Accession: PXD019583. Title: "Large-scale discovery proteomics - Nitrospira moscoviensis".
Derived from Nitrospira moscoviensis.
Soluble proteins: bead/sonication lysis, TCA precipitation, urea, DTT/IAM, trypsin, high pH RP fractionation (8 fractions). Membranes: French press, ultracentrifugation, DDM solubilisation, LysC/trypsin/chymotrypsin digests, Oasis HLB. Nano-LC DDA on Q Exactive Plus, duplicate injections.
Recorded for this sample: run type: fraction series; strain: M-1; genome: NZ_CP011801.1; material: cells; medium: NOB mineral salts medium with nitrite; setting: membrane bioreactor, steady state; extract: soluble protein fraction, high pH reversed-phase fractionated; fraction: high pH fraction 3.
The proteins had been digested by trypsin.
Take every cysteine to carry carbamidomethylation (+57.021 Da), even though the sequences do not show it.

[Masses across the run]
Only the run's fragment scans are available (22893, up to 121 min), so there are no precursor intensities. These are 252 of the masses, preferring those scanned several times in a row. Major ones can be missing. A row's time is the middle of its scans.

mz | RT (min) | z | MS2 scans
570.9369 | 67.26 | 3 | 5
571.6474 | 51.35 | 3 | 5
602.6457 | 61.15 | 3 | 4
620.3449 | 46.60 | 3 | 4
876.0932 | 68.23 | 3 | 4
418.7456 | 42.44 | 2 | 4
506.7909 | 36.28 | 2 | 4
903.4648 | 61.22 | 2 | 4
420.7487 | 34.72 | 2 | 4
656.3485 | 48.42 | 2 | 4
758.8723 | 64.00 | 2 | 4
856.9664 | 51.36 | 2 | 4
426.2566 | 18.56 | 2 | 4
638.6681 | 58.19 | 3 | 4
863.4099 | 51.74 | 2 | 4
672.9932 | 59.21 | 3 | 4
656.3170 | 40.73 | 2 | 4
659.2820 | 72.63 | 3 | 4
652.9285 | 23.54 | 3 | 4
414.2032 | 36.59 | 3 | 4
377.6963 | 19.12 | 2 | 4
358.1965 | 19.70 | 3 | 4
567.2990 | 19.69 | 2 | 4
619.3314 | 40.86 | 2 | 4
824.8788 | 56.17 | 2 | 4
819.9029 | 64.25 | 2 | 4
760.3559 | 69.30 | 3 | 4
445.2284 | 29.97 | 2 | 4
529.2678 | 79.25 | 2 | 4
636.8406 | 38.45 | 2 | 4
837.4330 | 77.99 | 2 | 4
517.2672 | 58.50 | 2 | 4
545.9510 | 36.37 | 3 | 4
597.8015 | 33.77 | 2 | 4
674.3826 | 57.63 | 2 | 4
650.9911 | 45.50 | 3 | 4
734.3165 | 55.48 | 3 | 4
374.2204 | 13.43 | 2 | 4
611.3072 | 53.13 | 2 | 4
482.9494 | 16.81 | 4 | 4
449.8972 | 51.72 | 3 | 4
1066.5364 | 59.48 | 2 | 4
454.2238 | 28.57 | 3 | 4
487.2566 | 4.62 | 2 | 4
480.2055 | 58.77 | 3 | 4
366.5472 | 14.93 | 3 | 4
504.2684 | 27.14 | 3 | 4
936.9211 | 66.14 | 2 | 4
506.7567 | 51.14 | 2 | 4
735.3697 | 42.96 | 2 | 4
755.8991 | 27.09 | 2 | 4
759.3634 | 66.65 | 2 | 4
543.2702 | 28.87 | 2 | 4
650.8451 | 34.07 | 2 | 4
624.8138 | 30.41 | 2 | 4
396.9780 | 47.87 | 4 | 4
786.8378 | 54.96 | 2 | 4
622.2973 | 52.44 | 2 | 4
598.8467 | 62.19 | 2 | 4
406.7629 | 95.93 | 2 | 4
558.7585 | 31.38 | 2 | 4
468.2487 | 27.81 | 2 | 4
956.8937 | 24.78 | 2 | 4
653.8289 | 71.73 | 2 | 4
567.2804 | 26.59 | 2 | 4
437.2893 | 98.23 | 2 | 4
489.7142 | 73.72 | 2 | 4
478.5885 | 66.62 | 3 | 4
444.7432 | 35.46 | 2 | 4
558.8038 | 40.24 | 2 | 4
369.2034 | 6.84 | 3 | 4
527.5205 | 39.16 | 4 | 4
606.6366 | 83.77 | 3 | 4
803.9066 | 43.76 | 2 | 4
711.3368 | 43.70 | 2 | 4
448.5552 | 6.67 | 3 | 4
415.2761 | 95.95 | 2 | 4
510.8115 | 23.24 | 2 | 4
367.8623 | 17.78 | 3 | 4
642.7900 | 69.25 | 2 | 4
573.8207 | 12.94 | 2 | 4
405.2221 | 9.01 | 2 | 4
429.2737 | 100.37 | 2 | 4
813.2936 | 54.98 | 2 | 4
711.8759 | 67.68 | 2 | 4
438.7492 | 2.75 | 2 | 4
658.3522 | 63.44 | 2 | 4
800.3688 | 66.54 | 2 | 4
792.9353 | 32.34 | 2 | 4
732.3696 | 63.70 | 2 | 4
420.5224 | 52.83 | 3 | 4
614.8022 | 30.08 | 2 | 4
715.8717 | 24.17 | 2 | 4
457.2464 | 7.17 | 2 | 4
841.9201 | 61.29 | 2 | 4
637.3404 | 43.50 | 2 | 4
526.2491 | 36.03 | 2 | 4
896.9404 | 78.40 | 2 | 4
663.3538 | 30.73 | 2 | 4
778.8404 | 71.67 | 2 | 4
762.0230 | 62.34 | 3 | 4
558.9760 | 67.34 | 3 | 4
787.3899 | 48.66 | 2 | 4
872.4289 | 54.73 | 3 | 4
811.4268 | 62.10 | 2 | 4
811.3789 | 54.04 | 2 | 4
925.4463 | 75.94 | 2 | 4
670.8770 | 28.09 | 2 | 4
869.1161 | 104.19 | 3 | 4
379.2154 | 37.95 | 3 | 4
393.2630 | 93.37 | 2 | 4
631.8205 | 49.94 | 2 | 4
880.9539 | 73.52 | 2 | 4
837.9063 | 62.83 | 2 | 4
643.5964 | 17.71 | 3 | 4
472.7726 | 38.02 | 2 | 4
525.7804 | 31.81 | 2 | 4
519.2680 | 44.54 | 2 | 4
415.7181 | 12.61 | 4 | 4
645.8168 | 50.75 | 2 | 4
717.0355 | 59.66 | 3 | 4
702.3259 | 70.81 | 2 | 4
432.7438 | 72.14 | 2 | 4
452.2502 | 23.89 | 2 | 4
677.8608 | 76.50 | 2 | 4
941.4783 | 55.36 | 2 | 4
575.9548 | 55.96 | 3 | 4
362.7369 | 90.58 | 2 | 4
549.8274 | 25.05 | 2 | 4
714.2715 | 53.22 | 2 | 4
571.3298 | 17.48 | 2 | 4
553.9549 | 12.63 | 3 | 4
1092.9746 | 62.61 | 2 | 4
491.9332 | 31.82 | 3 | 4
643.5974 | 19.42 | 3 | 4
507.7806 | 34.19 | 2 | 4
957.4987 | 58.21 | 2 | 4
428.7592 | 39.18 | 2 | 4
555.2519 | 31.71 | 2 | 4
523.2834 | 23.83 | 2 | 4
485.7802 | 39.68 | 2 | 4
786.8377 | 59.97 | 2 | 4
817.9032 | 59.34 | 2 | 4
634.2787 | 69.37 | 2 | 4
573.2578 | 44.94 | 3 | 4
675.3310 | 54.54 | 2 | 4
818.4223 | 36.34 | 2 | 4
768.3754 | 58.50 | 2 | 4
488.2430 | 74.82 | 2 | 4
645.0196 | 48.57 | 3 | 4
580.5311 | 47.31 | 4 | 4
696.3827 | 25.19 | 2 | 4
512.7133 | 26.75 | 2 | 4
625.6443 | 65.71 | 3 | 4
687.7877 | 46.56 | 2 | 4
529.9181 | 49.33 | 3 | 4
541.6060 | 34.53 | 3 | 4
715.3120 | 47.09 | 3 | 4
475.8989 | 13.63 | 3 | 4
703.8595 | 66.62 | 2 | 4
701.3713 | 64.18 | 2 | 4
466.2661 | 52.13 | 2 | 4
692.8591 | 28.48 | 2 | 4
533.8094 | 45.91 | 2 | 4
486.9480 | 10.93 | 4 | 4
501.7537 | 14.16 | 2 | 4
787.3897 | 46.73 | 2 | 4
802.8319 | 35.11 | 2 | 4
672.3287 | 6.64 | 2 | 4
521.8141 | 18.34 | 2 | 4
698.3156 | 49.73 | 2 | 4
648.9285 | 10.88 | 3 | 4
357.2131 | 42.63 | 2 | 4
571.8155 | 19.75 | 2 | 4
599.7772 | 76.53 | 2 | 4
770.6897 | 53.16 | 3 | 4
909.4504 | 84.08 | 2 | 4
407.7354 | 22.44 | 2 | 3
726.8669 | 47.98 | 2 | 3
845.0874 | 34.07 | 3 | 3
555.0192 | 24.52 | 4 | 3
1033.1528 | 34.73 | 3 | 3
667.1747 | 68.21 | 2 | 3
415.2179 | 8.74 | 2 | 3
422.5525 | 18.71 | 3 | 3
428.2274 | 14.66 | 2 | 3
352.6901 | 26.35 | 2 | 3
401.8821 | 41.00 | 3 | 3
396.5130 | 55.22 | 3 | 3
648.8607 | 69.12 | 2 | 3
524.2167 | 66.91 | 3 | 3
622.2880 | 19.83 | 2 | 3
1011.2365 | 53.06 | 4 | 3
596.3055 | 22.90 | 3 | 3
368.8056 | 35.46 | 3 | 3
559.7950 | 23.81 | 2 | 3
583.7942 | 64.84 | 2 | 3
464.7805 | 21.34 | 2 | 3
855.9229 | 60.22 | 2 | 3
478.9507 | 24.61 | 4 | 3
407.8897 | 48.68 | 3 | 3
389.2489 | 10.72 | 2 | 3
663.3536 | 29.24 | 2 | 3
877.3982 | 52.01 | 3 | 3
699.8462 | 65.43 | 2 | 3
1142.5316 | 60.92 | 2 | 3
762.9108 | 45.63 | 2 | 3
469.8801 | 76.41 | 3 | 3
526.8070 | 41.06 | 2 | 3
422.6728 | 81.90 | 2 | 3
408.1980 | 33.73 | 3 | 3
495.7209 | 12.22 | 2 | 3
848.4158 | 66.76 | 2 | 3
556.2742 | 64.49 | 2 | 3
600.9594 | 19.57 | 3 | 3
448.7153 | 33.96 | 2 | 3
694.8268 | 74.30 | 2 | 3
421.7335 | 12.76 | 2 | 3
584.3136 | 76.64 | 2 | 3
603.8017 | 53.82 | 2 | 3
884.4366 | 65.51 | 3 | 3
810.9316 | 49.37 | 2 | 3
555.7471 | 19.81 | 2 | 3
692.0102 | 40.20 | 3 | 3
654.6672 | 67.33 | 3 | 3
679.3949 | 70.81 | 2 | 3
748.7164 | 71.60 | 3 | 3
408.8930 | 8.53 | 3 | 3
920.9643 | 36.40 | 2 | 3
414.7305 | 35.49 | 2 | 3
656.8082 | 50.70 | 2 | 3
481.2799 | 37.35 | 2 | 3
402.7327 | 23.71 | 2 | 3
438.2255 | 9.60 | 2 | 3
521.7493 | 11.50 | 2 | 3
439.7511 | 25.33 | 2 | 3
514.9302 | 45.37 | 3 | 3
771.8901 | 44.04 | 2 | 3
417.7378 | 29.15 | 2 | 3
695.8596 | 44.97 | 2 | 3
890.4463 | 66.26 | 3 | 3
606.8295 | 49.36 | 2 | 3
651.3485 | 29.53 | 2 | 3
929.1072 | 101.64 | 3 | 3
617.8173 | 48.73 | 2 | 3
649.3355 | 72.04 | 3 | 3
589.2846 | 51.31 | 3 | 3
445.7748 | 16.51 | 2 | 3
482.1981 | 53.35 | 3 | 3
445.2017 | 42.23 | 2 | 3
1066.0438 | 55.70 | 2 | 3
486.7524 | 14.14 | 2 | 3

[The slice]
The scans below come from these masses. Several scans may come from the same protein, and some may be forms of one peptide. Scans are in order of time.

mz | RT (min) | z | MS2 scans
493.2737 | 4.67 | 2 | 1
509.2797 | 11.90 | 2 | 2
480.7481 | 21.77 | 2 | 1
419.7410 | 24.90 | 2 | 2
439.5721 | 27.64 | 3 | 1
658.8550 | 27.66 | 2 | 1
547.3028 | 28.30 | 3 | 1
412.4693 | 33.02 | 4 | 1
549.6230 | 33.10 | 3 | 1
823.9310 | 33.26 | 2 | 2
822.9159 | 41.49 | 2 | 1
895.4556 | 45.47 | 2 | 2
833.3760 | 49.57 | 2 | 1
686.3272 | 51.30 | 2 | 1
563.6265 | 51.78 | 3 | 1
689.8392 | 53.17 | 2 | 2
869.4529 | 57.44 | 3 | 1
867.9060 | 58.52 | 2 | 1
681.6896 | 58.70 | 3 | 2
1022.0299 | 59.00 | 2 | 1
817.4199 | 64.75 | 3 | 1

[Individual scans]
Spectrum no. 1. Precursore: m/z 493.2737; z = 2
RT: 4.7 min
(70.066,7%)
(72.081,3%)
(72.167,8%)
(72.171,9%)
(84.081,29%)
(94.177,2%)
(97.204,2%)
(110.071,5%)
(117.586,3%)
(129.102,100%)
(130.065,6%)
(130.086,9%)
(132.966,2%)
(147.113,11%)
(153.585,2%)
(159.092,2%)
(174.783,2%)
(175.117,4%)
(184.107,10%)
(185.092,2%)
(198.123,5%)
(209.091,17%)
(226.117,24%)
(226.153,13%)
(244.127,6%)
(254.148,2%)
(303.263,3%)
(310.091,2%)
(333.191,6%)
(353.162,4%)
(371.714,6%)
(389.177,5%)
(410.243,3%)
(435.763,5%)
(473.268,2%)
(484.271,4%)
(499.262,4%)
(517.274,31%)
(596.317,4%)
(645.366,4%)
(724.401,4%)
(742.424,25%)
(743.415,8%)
Top hit: DKPKPSWK
Chance of being right: 0.99
Source protein: DUF4340 domain-containing protein (NITMOv2_1172, A0A0K2G9H5)
Matched peaks:
- 70.066: imm P
- 84.081: imm K-NH3
- 129.102: y1-H2O
- 130.086: y1-NH3
- 147.113: y1
- 159.092: imm W
- 226.117: b2-H2O
- 244.127: b2
- 333.191: y2
- 371.714: y6++
- 435.763: y7++
- 484.271: parent-H2O++
- 499.262: y4-H2O
- 517.274: y4
- 596.317: PKPSW internal
- 645.366: y5
- 724.401: y6-H2O
- 742.424: y6

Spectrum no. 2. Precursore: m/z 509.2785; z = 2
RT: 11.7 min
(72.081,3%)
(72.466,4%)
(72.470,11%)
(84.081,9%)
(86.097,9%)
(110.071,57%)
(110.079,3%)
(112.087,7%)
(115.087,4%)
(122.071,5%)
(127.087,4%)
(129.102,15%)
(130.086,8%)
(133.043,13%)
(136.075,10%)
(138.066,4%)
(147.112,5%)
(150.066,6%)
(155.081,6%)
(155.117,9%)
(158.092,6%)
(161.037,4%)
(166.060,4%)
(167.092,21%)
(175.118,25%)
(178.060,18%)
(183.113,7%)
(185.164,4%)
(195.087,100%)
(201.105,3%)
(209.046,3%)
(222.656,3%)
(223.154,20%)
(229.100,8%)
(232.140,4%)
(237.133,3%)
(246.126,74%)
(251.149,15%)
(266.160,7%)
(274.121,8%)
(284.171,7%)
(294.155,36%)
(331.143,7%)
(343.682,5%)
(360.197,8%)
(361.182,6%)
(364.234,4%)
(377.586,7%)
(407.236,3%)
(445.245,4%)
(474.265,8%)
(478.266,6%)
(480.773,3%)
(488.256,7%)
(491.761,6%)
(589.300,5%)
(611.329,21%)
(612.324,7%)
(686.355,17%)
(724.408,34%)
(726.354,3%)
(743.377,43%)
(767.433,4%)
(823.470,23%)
Top hit: GHVIHLGER
Chance of being right: 0.99
Source protein: Biotin carboxylase (accC, A0A0K2GCB2)
Matched peaks:
- 72.081: imm V
- 86.097: imm L/I
- 110.071: imm H
- 112.087: imm R-NH3
- 158.092: y1-NH3
- 167.092: a2
- 175.118: y1
- 195.087: b2
- 223.154: IH-CO internal
- 237.133: HV internal
- 251.149: IH internal
- 266.160: a3
- 294.155: b3
- 361.182: y3
- 364.234: IHL internal
- 407.236: b4
- 474.265: y4
- 480.773: y8++
- 611.329: y5
- 724.408: y6
- 823.470: y7

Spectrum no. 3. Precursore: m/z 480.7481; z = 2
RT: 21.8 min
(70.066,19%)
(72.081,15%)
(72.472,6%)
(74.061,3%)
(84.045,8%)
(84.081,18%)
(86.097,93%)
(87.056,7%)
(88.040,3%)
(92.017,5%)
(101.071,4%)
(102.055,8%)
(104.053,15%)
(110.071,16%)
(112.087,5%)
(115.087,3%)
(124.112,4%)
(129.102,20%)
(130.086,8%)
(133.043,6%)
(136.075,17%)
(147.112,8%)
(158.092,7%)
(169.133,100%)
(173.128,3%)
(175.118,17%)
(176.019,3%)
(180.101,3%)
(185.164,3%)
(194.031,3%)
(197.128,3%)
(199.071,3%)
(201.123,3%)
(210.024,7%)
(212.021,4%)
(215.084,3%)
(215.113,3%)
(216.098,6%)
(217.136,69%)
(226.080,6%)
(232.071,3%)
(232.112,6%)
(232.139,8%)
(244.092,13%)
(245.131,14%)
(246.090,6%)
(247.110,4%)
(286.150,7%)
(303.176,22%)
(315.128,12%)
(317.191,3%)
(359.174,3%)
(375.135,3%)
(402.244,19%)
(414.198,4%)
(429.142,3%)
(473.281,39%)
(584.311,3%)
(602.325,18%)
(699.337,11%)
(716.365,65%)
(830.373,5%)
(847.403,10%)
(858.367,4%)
Top hit: LMNEAVAGR
Chance of being right: 0.99
Source protein: Deoxyribose-phosphate aldolase (deoC, A0A0K2GE71)
Matched peaks:
- 72.081: imm V
- 84.045: imm E-H2O
- 86.097: imm L/I
- 87.056: imm N
- 102.055: imm E
- 104.053: imm M
- 112.087: imm R-NH3
- 158.092: y1-NH3
- 175.118: y1
- 215.113: y2-NH3
- 216.098: NE-CO internal
- 217.136: a2
- 226.080: NE-H2O internal
- 232.139: y2
- 244.092: NE internal
- 245.131: b2
- 246.090: MN internal
- 286.150: y3-NH3
- 303.176: y3
- 315.128: NEA internal
- 359.174: b3
- 402.244: y4
- 414.198: NEAV internal
- 473.281: y5
- 584.311: y6-H2O
- 602.325: y6
- 699.337: y7-NH3
- 716.365: y7
- 830.373: y8-NH3
- 847.403: y8

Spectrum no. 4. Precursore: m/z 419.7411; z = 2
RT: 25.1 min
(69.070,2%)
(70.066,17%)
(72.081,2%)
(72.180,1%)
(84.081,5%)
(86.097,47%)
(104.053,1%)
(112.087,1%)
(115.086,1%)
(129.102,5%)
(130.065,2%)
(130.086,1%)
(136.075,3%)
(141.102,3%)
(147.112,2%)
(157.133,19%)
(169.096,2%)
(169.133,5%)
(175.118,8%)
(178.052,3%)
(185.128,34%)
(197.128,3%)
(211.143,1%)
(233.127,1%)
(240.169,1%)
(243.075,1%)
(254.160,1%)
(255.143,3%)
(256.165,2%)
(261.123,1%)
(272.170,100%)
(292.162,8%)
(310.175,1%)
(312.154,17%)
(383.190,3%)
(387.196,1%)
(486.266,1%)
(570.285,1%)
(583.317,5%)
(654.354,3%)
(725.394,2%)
Top hit: IAAPVDPR
Chance of being right: 0.99
Source protein: Peptide deformylase (def, A0A0K2GCZ5)
Matched peaks:
- 70.066: imm P
- 72.081: imm V
- 86.097: imm L/I
- 112.087: imm R-NH3
- 141.102: AP-CO internal
- 157.133: a2
- 169.096: AP internal
- 169.133: PV-CO internal
- 175.118: y1
- 185.128: b2
- 197.128: PV internal
- 254.160: y2-H2O
- 255.143: y2-NH3
- 256.165: b3
- 272.170: y2
- 292.162: y5++
- 312.154: PVD internal
- 383.190: APVD internal
- 387.196: y3
- 486.266: y4
- 583.317: y5
- 654.354: y6
- 725.394: y7

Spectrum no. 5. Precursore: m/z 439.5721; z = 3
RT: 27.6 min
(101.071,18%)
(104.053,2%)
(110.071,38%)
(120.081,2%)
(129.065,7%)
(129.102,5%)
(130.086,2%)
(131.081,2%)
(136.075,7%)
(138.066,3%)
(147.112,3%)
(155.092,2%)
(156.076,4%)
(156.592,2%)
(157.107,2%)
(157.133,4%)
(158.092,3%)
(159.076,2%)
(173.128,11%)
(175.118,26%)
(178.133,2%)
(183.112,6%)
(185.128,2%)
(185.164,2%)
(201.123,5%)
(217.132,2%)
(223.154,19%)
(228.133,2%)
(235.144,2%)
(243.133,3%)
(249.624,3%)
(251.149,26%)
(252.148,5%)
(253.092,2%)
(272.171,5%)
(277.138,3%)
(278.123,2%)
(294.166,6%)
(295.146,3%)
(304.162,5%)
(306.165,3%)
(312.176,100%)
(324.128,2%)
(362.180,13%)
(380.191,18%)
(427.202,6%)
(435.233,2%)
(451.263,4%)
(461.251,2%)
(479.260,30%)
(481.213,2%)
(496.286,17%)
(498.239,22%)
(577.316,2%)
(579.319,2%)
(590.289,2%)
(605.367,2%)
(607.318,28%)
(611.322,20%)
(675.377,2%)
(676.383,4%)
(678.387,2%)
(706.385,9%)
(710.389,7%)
Top hit: HIEVQVLADHR
Chance of being right: 0.99
Source protein: Biotin carboxylase (accC, A0A0K2GCB2)
Matched peaks:
- 101.071: imm Q
- 110.071: imm H
- 156.592: y2++
- 157.107: y1-H2O
- 157.133: LA-CO internal
- 158.092: y1-NH3
- 175.118: y1
- 185.128: LA internal
- 223.154: a2
- 228.133: VQ internal
- 243.133: IE internal
- 249.624: y4++
- 251.149: b2
- 253.092: DH internal
- 294.166: y2-H2O
- 304.162: b5++
- 306.165: y5++
- 312.176: y2
- 324.128: ADH internal
- 362.180: b3-H2O
- 380.191: b3
- 427.202: y3
- 451.263: a4
- 461.251: b4-H2O
- 479.260: b4
- 481.213: y4-NH3
- 498.239: y4
- 579.319: a5
- 590.289: b5-NH3
- 607.318: b5
- 611.322: y5
- 678.387: a6
- 706.385: b6
- 710.389: y6

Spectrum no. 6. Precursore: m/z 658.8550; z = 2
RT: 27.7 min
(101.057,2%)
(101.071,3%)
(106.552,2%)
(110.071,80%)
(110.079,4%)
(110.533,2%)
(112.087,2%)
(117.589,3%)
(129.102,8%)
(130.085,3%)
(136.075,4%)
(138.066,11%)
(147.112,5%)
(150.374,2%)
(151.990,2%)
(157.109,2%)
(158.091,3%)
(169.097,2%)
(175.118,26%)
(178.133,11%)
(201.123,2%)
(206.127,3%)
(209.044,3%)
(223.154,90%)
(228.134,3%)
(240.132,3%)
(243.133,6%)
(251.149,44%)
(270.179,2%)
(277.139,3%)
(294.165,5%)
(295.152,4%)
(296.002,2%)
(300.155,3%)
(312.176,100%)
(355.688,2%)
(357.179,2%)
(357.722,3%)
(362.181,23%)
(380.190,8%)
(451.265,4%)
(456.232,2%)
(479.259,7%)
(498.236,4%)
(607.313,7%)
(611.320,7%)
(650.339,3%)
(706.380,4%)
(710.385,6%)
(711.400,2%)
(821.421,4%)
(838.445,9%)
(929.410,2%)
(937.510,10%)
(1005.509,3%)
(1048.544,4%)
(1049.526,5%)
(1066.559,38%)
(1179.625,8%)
Same neutral mass as scan 5, at another charge and at about the same time. Recurring here: scan 5's b4, b5, b6, y1, y2, y4, y5 and y6.
Top hit: HIEVQVLADHR
Chance of being right: 0.99
Source protein: Biotin carboxylase (accC, A0A0K2GCB2)
Matched peaks:
- 101.071: imm Q
- 110.071: imm H
- 112.087: imm R-NH3
- 158.091: y1-NH3
- 175.118: y1
- 223.154: a2
- 228.134: VQ internal
- 243.133: IE internal
- 251.149: b2
- 294.165: y2-H2O
- 295.152: y2-NH3
- 300.155: LAD internal
- 312.176: y2
- 362.181: b3-H2O
- 380.190: b3
- 451.265: a4
- 479.259: b4
- 498.236: y4
- 607.313: b5
- 611.320: y5
- 650.339: parent-NH3++
- 706.380: b6
- 710.385: y6
- 821.421: y7-NH3
- 838.445: y7
- 937.510: y8
- 1005.509: b9
- 1048.544: y9-H2O
- 1049.526: y9-NH3
- 1066.559: y9
- 1179.625: y10

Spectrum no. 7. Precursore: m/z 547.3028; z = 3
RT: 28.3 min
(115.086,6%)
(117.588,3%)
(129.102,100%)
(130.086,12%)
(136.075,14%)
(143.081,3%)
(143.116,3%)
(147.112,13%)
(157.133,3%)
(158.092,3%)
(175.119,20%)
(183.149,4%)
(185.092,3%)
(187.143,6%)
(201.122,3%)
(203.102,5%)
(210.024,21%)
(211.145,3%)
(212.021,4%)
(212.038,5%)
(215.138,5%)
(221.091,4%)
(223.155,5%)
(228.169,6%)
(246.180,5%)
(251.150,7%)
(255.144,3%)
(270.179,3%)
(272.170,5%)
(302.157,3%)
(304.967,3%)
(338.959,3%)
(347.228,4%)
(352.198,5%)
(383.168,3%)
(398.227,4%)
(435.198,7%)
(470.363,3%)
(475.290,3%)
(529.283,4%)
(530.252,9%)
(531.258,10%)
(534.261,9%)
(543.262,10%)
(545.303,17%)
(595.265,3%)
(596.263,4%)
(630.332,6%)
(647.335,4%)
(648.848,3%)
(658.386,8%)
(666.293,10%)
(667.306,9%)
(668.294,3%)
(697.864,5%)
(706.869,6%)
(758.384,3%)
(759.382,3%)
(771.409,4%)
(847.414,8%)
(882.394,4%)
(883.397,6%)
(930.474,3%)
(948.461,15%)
Top hit: VKITLHTAEGDQTVK
Chance of being right: 0.99
Source protein: DUF4340 domain-containing protein (NITMOv2_1172, A0A0K2G9H5)
Matched peaks:
- 129.102: y1-H2O
- 130.086: y1-NH3
- 147.112: y1
- 211.145: b2-NH3
- 228.169: b2
- 246.180: y2
- 347.228: y3
- 352.198: TLH internal
- 475.290: y4
- 534.261: y10-H2O++
- 543.262: y10++
- 647.335: y6
- 697.864: b13++
- 706.869: y13++
- 847.414: y8
- 948.461: y9

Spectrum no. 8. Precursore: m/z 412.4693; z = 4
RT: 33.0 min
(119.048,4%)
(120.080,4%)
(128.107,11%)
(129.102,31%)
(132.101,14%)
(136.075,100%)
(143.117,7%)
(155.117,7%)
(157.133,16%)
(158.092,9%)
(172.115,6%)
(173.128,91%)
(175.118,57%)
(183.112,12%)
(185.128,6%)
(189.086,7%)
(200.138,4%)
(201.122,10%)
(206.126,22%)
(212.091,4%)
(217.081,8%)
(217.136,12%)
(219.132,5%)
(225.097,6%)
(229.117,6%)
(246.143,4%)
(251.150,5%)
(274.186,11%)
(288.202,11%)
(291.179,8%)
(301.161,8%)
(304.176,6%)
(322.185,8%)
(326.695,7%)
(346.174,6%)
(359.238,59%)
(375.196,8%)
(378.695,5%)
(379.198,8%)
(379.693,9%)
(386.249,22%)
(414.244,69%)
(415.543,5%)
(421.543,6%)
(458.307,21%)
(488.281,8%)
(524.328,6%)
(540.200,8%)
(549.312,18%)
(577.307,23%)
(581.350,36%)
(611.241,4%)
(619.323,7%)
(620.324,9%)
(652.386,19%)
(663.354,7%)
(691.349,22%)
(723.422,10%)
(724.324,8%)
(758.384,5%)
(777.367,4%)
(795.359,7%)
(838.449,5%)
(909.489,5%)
Top hit: TVAIHSEADAAGLHVR
Chance of being right: 0.99
Source protein: Biotin carboxylase (accC, A0A0K2GCB2)
Matched peaks:
- 158.092: y1-NH3
- 173.128: a2
- 175.118: y1
- 183.112: b2-H2O
- 201.122: b2
- 206.126: y3++
- 274.186: y2
- 291.179: y5++
- 322.185: AIH internal
- 326.695: y6++
- 421.543: y12+++
- 524.328: y4
- 581.350: y5
- 652.386: y6
- 723.422: y7
- 838.449: y8
- 909.489: y9

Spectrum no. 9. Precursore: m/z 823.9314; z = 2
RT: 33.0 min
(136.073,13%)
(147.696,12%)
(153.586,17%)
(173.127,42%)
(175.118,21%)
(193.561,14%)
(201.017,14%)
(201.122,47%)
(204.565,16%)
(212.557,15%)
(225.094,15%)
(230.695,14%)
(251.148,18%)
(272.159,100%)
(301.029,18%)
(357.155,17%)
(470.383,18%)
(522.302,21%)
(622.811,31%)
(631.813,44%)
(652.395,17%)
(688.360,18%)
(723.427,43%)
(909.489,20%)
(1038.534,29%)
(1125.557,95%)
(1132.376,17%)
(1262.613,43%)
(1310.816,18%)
The same neutral mass as scan 8, in a different charge state and at about the same time. Shared peaks include scan 8's b2, y1, y6, y7 and y9.
Top hit: TVAIHSEADAAGLHVR
Chance of being right: 0.99
Source protein: Biotin carboxylase (accC, A0A0K2GCB2)
Matched peaks:
- 173.127: a2
- 175.118: y1
- 201.122: b2
- 251.148: IH internal
- 272.159: b3
- 522.302: b5
- 622.811: y12-H2O++
- 631.813: y12++
- 652.395: y6
- 688.360: y13++
- 723.427: y7
- 909.489: y9
- 1038.534: y10
- 1125.557: y11
- 1262.613: y12

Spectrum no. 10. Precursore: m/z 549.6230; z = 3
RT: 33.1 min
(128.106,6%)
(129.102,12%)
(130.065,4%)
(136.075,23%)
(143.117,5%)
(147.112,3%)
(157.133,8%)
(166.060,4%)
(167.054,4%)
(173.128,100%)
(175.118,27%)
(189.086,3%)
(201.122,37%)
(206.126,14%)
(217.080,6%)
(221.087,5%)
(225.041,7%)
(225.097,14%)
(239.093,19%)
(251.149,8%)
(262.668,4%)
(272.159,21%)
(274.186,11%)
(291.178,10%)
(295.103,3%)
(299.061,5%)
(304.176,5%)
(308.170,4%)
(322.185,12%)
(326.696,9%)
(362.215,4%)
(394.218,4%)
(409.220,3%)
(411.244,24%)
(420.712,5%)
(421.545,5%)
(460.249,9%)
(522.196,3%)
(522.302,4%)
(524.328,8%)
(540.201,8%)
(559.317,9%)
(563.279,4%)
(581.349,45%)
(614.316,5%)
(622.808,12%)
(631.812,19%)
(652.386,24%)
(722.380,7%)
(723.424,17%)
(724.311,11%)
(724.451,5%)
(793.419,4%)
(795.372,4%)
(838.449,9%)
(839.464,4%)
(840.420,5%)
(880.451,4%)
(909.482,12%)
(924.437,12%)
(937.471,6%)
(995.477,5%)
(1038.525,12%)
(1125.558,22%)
Same neutral mass as scan 8, in a different charge state and at about the same time. The peaks in common include scan 8's y4, y5, y5++, y6, y6++, y7, y8 and y9.
Top hit: TVAIHSEADAAGLHVR
Chance of being right: 0.99
Source protein: Biotin carboxylase (accC, A0A0K2GCB2)
Matched peaks:
- 173.128: a2
- 175.118: y1
- 189.086: SE-CO internal
- 201.122: b2
- 206.126: y3++
- 217.080: SE internal
- 225.097: HS internal
- 251.149: IH internal
- 262.668: y4++
- 272.159: b3
- 274.186: y2
- 291.178: y5++
- 308.170: GLH internal
- 322.185: AIH internal
- 326.696: y6++
- 362.215: y7++
- 394.218: y3-NH3
- 409.220: AIHS internal
- 411.244: y3
- 522.302: b5
- 524.328: y4
- 563.279: y11++
- 581.349: y5
- 622.808: y12-H2O++
- 631.812: y12++
- 652.386: y6
- 723.424: y7
- 838.449: y8
- 909.482: y9
- 924.437: b9
- 995.477: b10
- 1038.525: y10
- 1125.558: y11

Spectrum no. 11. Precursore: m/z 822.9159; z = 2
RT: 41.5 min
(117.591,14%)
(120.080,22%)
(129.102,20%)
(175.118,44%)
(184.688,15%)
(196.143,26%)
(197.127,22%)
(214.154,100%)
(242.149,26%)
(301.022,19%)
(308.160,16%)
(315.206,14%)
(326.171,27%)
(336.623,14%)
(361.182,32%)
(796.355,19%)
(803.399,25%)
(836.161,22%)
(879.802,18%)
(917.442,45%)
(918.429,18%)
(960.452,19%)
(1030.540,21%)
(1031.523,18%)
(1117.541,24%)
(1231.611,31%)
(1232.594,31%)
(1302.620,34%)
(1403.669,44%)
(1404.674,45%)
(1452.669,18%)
Top hit: QITANSLNSNQIADR
Chance of being right: 0.99
Source protein: Putative membrane protein (NITMOv2_3347, A0A0K2GFV9)
Matched peaks:
- 175.118: y1
- 214.154: a2
- 242.149: b2
- 315.206: a3
- 326.171: b3-NH3
- 361.182: y3
- 803.399: y7
- 917.442: y8
- 1030.540: y9
- 1117.541: y10
- 1231.611: y11
- 1302.620: y12
- 1403.669: y13
- 1404.674: y13 isotope

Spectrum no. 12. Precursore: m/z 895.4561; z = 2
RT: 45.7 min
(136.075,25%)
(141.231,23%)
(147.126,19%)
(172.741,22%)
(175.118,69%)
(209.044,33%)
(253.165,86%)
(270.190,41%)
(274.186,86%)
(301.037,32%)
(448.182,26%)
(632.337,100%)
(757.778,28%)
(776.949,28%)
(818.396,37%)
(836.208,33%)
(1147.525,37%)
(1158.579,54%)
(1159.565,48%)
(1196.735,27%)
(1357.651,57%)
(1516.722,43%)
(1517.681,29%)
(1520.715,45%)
Top hit: IRYPIEAEADQTEVR
Chance of being right: 0.99
Source protein: DUF4340 domain-containing protein (NITMOv2_1172, A0A0K2G9H5)
Matched peaks:
- 136.075: imm Y
- 175.118: y1
- 253.165: b2-NH3
- 270.190: b2
- 274.186: y2
- 632.337: y5
- 818.396: y7
- 1147.525: y10
- 1158.579: b10
- 1357.651: y12
- 1516.722: b13
- 1520.715: y13

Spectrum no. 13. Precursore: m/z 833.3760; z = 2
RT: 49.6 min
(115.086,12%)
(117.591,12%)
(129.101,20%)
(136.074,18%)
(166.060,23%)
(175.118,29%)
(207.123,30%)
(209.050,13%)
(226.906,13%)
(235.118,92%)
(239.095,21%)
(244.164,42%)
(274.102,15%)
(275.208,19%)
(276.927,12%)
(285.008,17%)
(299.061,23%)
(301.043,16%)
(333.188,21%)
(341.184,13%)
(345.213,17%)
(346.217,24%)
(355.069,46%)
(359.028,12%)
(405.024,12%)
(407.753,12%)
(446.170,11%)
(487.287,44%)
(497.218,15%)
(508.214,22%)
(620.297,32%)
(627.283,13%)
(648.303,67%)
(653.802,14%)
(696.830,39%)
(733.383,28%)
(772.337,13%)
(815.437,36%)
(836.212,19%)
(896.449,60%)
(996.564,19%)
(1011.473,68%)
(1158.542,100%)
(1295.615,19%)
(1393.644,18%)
Top hit: GDTPHFDYISAEASR
Chance of being right: 0.99
Source protein: 6,7-dimethyl-8-ribityllumazine synthase (ribE, A0A0K2G9T0)
Matched peaks:
- 136.074: imm Y
- 175.118: y1
- 207.123: PH-CO internal
- 235.118: PH internal
- 274.102: b3
- 333.188: y3
- 497.218: PHFD internal
- 508.214: b5
- 620.297: y6
- 648.303: y11++
- 696.830: y12++
- 733.383: y7
- 896.449: y8
- 1011.473: y9
- 1158.542: y10

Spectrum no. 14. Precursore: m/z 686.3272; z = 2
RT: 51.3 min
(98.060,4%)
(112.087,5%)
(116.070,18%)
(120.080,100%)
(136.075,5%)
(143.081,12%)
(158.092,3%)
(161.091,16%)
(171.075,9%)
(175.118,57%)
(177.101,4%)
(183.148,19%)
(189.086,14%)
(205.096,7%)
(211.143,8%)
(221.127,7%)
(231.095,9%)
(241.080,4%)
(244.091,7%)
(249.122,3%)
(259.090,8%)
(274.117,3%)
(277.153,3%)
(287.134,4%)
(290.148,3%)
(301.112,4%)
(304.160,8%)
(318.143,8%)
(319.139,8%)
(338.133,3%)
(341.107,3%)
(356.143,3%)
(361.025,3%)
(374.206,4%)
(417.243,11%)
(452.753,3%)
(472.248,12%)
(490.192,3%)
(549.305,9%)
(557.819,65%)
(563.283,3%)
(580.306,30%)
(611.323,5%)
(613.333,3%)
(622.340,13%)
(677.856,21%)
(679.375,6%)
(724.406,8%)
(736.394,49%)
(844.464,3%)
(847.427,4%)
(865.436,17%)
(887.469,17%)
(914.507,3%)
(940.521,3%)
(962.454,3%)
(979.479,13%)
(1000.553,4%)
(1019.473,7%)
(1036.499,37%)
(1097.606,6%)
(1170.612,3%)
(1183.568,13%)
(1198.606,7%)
Top hit: STFGNEGVYLER
Chance of being right: 0.99
Source protein: Biotin carboxylase (accC, A0A0K2GCB2)
Matched peaks:
- 112.087: imm R-NH3
- 120.080: imm F
- 136.075: imm Y
- 158.092: y1-NH3
- 161.091: a2
- 171.075: b2-H2O
- 175.118: y1
- 177.101: FG-CO internal
- 189.086: b2
- 205.096: FG internal
- 221.127: TF-CO internal
- 244.091: NE internal
- 249.122: TF internal
- 277.153: YL internal
- 287.134: y2-NH3
- 301.112: GNE internal
- 304.160: y2
- 318.143: b3-H2O
- 319.139: FGN internal
- 417.243: y3
- 490.192: b5-NH3
- 563.283: y4-NH3
- 580.306: y4
- 679.375: y5
- 736.394: y6
- 847.427: y7-H2O
- 865.436: y7
- 962.454: y8-NH3
- 979.479: y8
- 1019.473: y9-NH3
- 1036.499: y9
- 1183.568: y10

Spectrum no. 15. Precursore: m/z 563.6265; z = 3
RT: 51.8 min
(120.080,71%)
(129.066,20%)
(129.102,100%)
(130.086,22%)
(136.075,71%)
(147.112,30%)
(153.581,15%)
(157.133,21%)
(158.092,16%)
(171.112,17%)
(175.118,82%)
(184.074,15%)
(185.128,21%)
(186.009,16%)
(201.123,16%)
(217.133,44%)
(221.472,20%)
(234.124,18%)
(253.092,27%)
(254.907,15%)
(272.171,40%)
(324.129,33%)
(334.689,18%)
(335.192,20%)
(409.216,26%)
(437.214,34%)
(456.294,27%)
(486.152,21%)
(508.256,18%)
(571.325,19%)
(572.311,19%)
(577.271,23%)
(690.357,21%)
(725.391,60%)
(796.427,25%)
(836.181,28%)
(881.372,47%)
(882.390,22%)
Top hit: DHAIASLGQAGPDAIPR
Chance of being right: 0.99
Source protein: HEAT repeat domain-containing protein (NITMOv2_4496, A0A0K2GIV2)
Matched peaks:
- 158.092: y1-NH3
- 175.118: y1
- 253.092: b2
- 272.171: y2
- 324.129: b3
- 334.689: y6++
- 409.216: a4
- 437.214: b4
- 456.294: y4
- 577.271: b6-H2O
- 690.357: b7-H2O
- 725.391: y7
- 796.427: y8

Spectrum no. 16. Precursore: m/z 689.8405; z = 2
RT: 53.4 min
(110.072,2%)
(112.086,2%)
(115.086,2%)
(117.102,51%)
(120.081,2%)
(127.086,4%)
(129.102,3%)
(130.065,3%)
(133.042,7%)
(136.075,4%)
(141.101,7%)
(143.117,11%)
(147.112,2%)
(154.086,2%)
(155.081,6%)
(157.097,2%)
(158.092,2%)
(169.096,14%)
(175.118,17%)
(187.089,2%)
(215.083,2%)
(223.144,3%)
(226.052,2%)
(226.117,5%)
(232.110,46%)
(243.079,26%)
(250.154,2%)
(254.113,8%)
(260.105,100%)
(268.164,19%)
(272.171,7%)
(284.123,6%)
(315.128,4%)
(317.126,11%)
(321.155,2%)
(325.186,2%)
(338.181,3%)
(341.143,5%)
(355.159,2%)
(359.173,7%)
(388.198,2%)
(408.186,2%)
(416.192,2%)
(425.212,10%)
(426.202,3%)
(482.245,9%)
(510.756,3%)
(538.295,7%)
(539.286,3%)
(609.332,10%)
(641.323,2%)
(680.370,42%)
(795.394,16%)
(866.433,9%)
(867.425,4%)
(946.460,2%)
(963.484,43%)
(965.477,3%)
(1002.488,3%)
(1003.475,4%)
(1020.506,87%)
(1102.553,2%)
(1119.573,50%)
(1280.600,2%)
Top hit: VCVGPADAALSYR
Chance of being right: 0.99
Source protein: Biotin carboxylase (accC, A0A0K2GCB2)
Matched peaks:
- 112.086: imm R-NH3
- 127.086: GP-CO internal
- 129.102: VG-CO internal
- 133.042: imm C(cam)
- 136.075: imm Y
- 141.101: PA-CO internal
- 155.081: GP internal
- 157.097: VG internal
- 158.092: y1-NH3
- 169.096: PA internal
- 175.118: y1
- 226.117: GPA internal
- 232.110: a2
- 260.105: b2
- 284.123: PAD internal
- 317.126: CVG internal
- 321.155: y2-NH3
- 325.186: VGPA internal
- 338.181: y2
- 341.143: GPAD internal
- 355.159: PADA internal
- 359.173: b3
- 388.198: a4
- 408.186: y3-NH3
- 416.192: b4
- 425.212: y3
- 482.245: y9++
- 510.756: y10++
- 538.295: y4
- 609.332: y5
- 680.370: y6
- 795.394: y7
- 866.433: y8
- 946.460: y9-NH3
- 963.484: y9
- 1002.488: y10-H2O
- 1003.475: y10-NH3
- 1020.506: y10
- 1102.553: y11-NH3
- 1119.573: y11

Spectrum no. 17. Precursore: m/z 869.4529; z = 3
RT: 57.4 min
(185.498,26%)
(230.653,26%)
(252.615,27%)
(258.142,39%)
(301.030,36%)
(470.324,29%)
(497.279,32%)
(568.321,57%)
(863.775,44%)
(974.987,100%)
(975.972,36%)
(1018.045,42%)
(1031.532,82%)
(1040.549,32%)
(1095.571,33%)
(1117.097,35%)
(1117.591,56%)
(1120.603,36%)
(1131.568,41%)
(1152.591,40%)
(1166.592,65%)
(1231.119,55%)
Top hit: RGLPVTPGSPGEVRSEEEALQAAQK
Chance of being right: 0.60
Next best: something unlisted (0.40)
Source protein: Biotin carboxylase (accC, A0A0K2GCB2), if the peptide is right
Matched peaks:
- 258.142: y2-NH3
- 863.775: parent-NH3+++
- 974.987: b19++
- 1031.532: b20++
- 1095.571: b21++
- 1131.568: b12-NH3
- 1166.592: b23++

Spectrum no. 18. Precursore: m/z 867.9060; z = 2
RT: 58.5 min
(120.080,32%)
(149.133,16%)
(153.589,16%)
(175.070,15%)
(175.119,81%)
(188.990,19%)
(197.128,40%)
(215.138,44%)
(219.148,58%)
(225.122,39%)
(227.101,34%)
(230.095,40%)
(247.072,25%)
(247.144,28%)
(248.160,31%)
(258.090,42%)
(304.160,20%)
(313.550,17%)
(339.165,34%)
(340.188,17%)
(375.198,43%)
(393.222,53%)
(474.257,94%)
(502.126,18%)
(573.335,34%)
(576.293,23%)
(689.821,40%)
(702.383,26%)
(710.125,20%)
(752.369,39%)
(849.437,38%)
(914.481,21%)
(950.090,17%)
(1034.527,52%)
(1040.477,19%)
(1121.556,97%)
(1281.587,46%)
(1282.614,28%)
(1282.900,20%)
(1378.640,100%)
Top hit: ELNPCSGQFEVVAER
Chance of being right: 0.99
Source protein: Putative membrane protein (NITMOv2_3347, A0A0K2GFV9)
Matched peaks:
- 120.080: imm F
- 175.119: y1
- 215.138: a2
- 225.122: b2-H2O
- 230.095: PC-CO internal
- 258.090: PC internal
- 304.160: y2
- 339.165: b3-H2O
- 375.198: y3
- 573.335: y5
- 689.821: y12++
- 702.383: y6
- 849.437: y7
- 1034.527: y9
- 1121.556: y10
- 1281.587: y11
- 1378.640: y12

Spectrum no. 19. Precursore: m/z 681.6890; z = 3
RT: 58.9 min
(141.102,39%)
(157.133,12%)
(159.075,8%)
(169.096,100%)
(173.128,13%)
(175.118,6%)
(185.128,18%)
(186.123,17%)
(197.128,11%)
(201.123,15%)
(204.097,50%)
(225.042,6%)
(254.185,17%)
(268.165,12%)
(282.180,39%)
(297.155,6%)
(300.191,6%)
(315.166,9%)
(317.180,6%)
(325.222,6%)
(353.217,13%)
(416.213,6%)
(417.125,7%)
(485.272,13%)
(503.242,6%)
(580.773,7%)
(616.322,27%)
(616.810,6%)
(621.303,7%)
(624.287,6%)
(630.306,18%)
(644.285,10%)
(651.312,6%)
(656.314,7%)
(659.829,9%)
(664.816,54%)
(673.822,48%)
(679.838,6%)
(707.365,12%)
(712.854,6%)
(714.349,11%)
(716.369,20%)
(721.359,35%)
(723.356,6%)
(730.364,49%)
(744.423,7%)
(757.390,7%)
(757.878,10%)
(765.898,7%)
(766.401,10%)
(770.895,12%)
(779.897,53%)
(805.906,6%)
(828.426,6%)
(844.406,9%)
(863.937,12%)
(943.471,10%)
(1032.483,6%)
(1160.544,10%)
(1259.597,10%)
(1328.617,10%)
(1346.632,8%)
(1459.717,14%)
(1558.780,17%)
Top hit: GKETSLKDGDEVSIVPAIAGG
Chance of being right: 0.99
Source protein: Molybdopterin synthase sulfur carrier subunit (NITMOv2_2400, A0A0K2GCY2)
Matched peaks:
- 157.133: AI-CO internal
- 169.096: b2-NH3
- 173.128: SL-CO internal
- 185.128: AI internal
- 186.123: b2
- 197.128: VP internal
- 201.123: SL internal
- 204.097: y3
- 268.165: VPA internal
- 282.180: PAI internal
- 297.155: b3-H2O
- 300.191: VSI internal
- 315.166: b3
- 317.180: y4
- 353.217: PAIA internal
- 416.213: b4
- 417.125: DGDE internal
- 485.272: y6
- 503.242: b5
- 580.773: b11++
- 616.322: b6
- 621.303: b12-H2O++
- 630.306: b12++
- 664.816: b13-H2O++
- 673.822: b13++
- 721.359: b14-H2O++
- 730.364: b14++
- 744.423: b7
- 770.895: b15-H2O++
- 779.897: b15++
- 805.906: y17-NH3++
- 828.426: b16++
- 863.937: b17++
- 1160.544: b11
- 1259.597: b12
- 1328.617: b13-H2O
- 1346.632: b13
- 1459.717: b14
- 1558.780: b15

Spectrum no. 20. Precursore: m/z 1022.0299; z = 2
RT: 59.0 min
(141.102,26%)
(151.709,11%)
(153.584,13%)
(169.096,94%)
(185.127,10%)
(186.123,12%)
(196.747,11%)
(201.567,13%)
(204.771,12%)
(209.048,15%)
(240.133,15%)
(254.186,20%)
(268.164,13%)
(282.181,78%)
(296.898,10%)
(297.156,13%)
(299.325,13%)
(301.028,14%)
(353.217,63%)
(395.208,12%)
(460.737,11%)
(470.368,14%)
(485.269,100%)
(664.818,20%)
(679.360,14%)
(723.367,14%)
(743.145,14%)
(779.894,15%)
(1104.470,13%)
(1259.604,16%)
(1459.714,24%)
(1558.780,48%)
Same neutral mass as scan 19, in a different charge state and at about the same time. Shared peaks include scan 19's b2, b12, b14, b15, b15++ and y6.
Top hit: GKETSLKDGDEVSIVPAIAGG
Chance of being right: 0.60
Next best: something unlisted (0.40)
Source protein: Molybdopterin synthase sulfur carrier subunit (NITMOv2_2400, A0A0K2GCY2), if the peptide is right
Matched peaks:
- 169.096: b2-NH3
- 185.127: AI internal
- 186.123: b2
- 268.164: VPA internal
- 282.181: PAI internal
- 297.156: b3-H2O
- 353.217: PAIA internal
- 485.269: y6
- 664.818: b13-H2O++
- 779.894: b15++
- 1259.604: b12
- 1459.714: b14
- 1558.780: b15

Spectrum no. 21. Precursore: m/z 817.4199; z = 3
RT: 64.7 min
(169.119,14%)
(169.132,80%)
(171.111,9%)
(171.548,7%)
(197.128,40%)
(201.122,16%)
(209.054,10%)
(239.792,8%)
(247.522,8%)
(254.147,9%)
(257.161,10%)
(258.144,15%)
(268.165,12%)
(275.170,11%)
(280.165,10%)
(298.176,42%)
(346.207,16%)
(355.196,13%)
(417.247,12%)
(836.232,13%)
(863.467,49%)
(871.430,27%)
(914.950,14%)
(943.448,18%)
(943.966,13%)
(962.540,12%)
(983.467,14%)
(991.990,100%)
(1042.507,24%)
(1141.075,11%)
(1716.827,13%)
Top hit: GLPVTPGSPGEVRSEEEALQAAQK
Chance of being right: 0.90
Source protein: Biotin carboxylase (accC, A0A0K2GCB2)
Matched peaks:
- 169.132: PV-CO internal
- 171.111: b2
- 197.128: PV internal
- 201.122: VT internal
- 257.161: y2-H2O
- 258.144: y2-NH3
- 268.165: b3
- 275.170: y2
- 280.165: PVT-H2O internal
- 298.176: PVT internal
- 346.207: y3
- 355.196: VTPG internal
- 417.247: y4
- 863.467: b10
- 871.430: y16++
- 914.950: y17++
- 943.448: y18++
- 983.467: y19-NH3++
- 991.990: y19++
- 1042.507: y20++

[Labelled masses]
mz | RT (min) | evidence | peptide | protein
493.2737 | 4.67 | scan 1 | DKPKPSWK | DUF4340 domain-containing protein (A0A0K2G9H5)
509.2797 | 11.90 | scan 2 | GHVIHLGER | accC
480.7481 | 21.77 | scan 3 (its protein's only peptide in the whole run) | LMNEAVAGR | deoC (rests on one peptide)
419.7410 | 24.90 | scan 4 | IAAPVDPR | def
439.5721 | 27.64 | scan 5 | HIEVQVLADHR | accC
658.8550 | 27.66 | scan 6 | HIEVQVLADHR | accC
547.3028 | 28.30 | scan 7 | VKITLHTAEGDQTVK | DUF4340 domain-containing protein (A0A0K2G9H5)
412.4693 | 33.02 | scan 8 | TVAIHSEADAAGLHVR | accC
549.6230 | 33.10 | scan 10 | TVAIHSEADAAGLHVR | accC
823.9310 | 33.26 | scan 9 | TVAIHSEADAAGLHVR | accC
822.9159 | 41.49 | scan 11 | QITANSLNSNQIADR | Putative membrane protein (A0A0K2GFV9)
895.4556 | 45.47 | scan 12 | IRYPIEAEADQTEVR | DUF4340 domain-containing protein (A0A0K2G9H5)
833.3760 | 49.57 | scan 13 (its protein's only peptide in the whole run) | GDTPHFDYISAEASR | ribE (rests on one peptide)
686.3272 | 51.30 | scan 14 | STFGNEGVYLER | accC
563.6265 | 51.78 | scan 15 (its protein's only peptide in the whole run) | DHAIASLGQAGPDAIPR | HEAT repeat domain-containing protein (A0A0K2GIV2) (rests on one peptide)
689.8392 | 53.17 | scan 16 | VCVGPADAALSYR | accC
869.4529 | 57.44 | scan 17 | RGLPVTPGSPGEVRSEEEALQAAQK (uncertain) | accC, if the peptide is right
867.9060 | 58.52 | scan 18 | ELNPCSGQFEVVAER | Putative membrane protein (A0A0K2GFV9)
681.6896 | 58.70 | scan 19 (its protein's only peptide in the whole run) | GKETSLKDGDEVSIVPAIAGG | Molybdopterin synthase sulfur carrier subunit (A0A0K2GCY2) (rests on one peptide)
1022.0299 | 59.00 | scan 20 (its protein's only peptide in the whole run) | GKETSLKDGDEVSIVPAIAGG (uncertain) | Molybdopterin synthase sulfur carrier subunit (A0A0K2GCY2), if the peptide is right (rests on one peptide)
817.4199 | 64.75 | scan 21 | GLPVTPGSPGEVRSEEEALQAAQK | accC

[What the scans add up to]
- Scans 1, 7 and 12: 3 peptides of DUF4340 domain-containing protein (NITMOv2_1172, A0A0K2G9H5). These scans cover residues 205-227 and 260-274 of its 457 residues.
- Scans 2, 5, 6, 8, 9, 10, 14, 16 and 21: 6 peptides of Biotin carboxylase (accC, A0A0K2GCB2). These scans cover residues 28-43, 49-61, 127-150, 190-201 and 208-227 of its 446 residues. Scan 17 may belong here too.
- Scans 11 and 18: 2 peptides of Putative membrane protein (NITMOv2_3347, A0A0K2GFV9). These scans cover residues 84-98 and 256-270 of its 656 residues.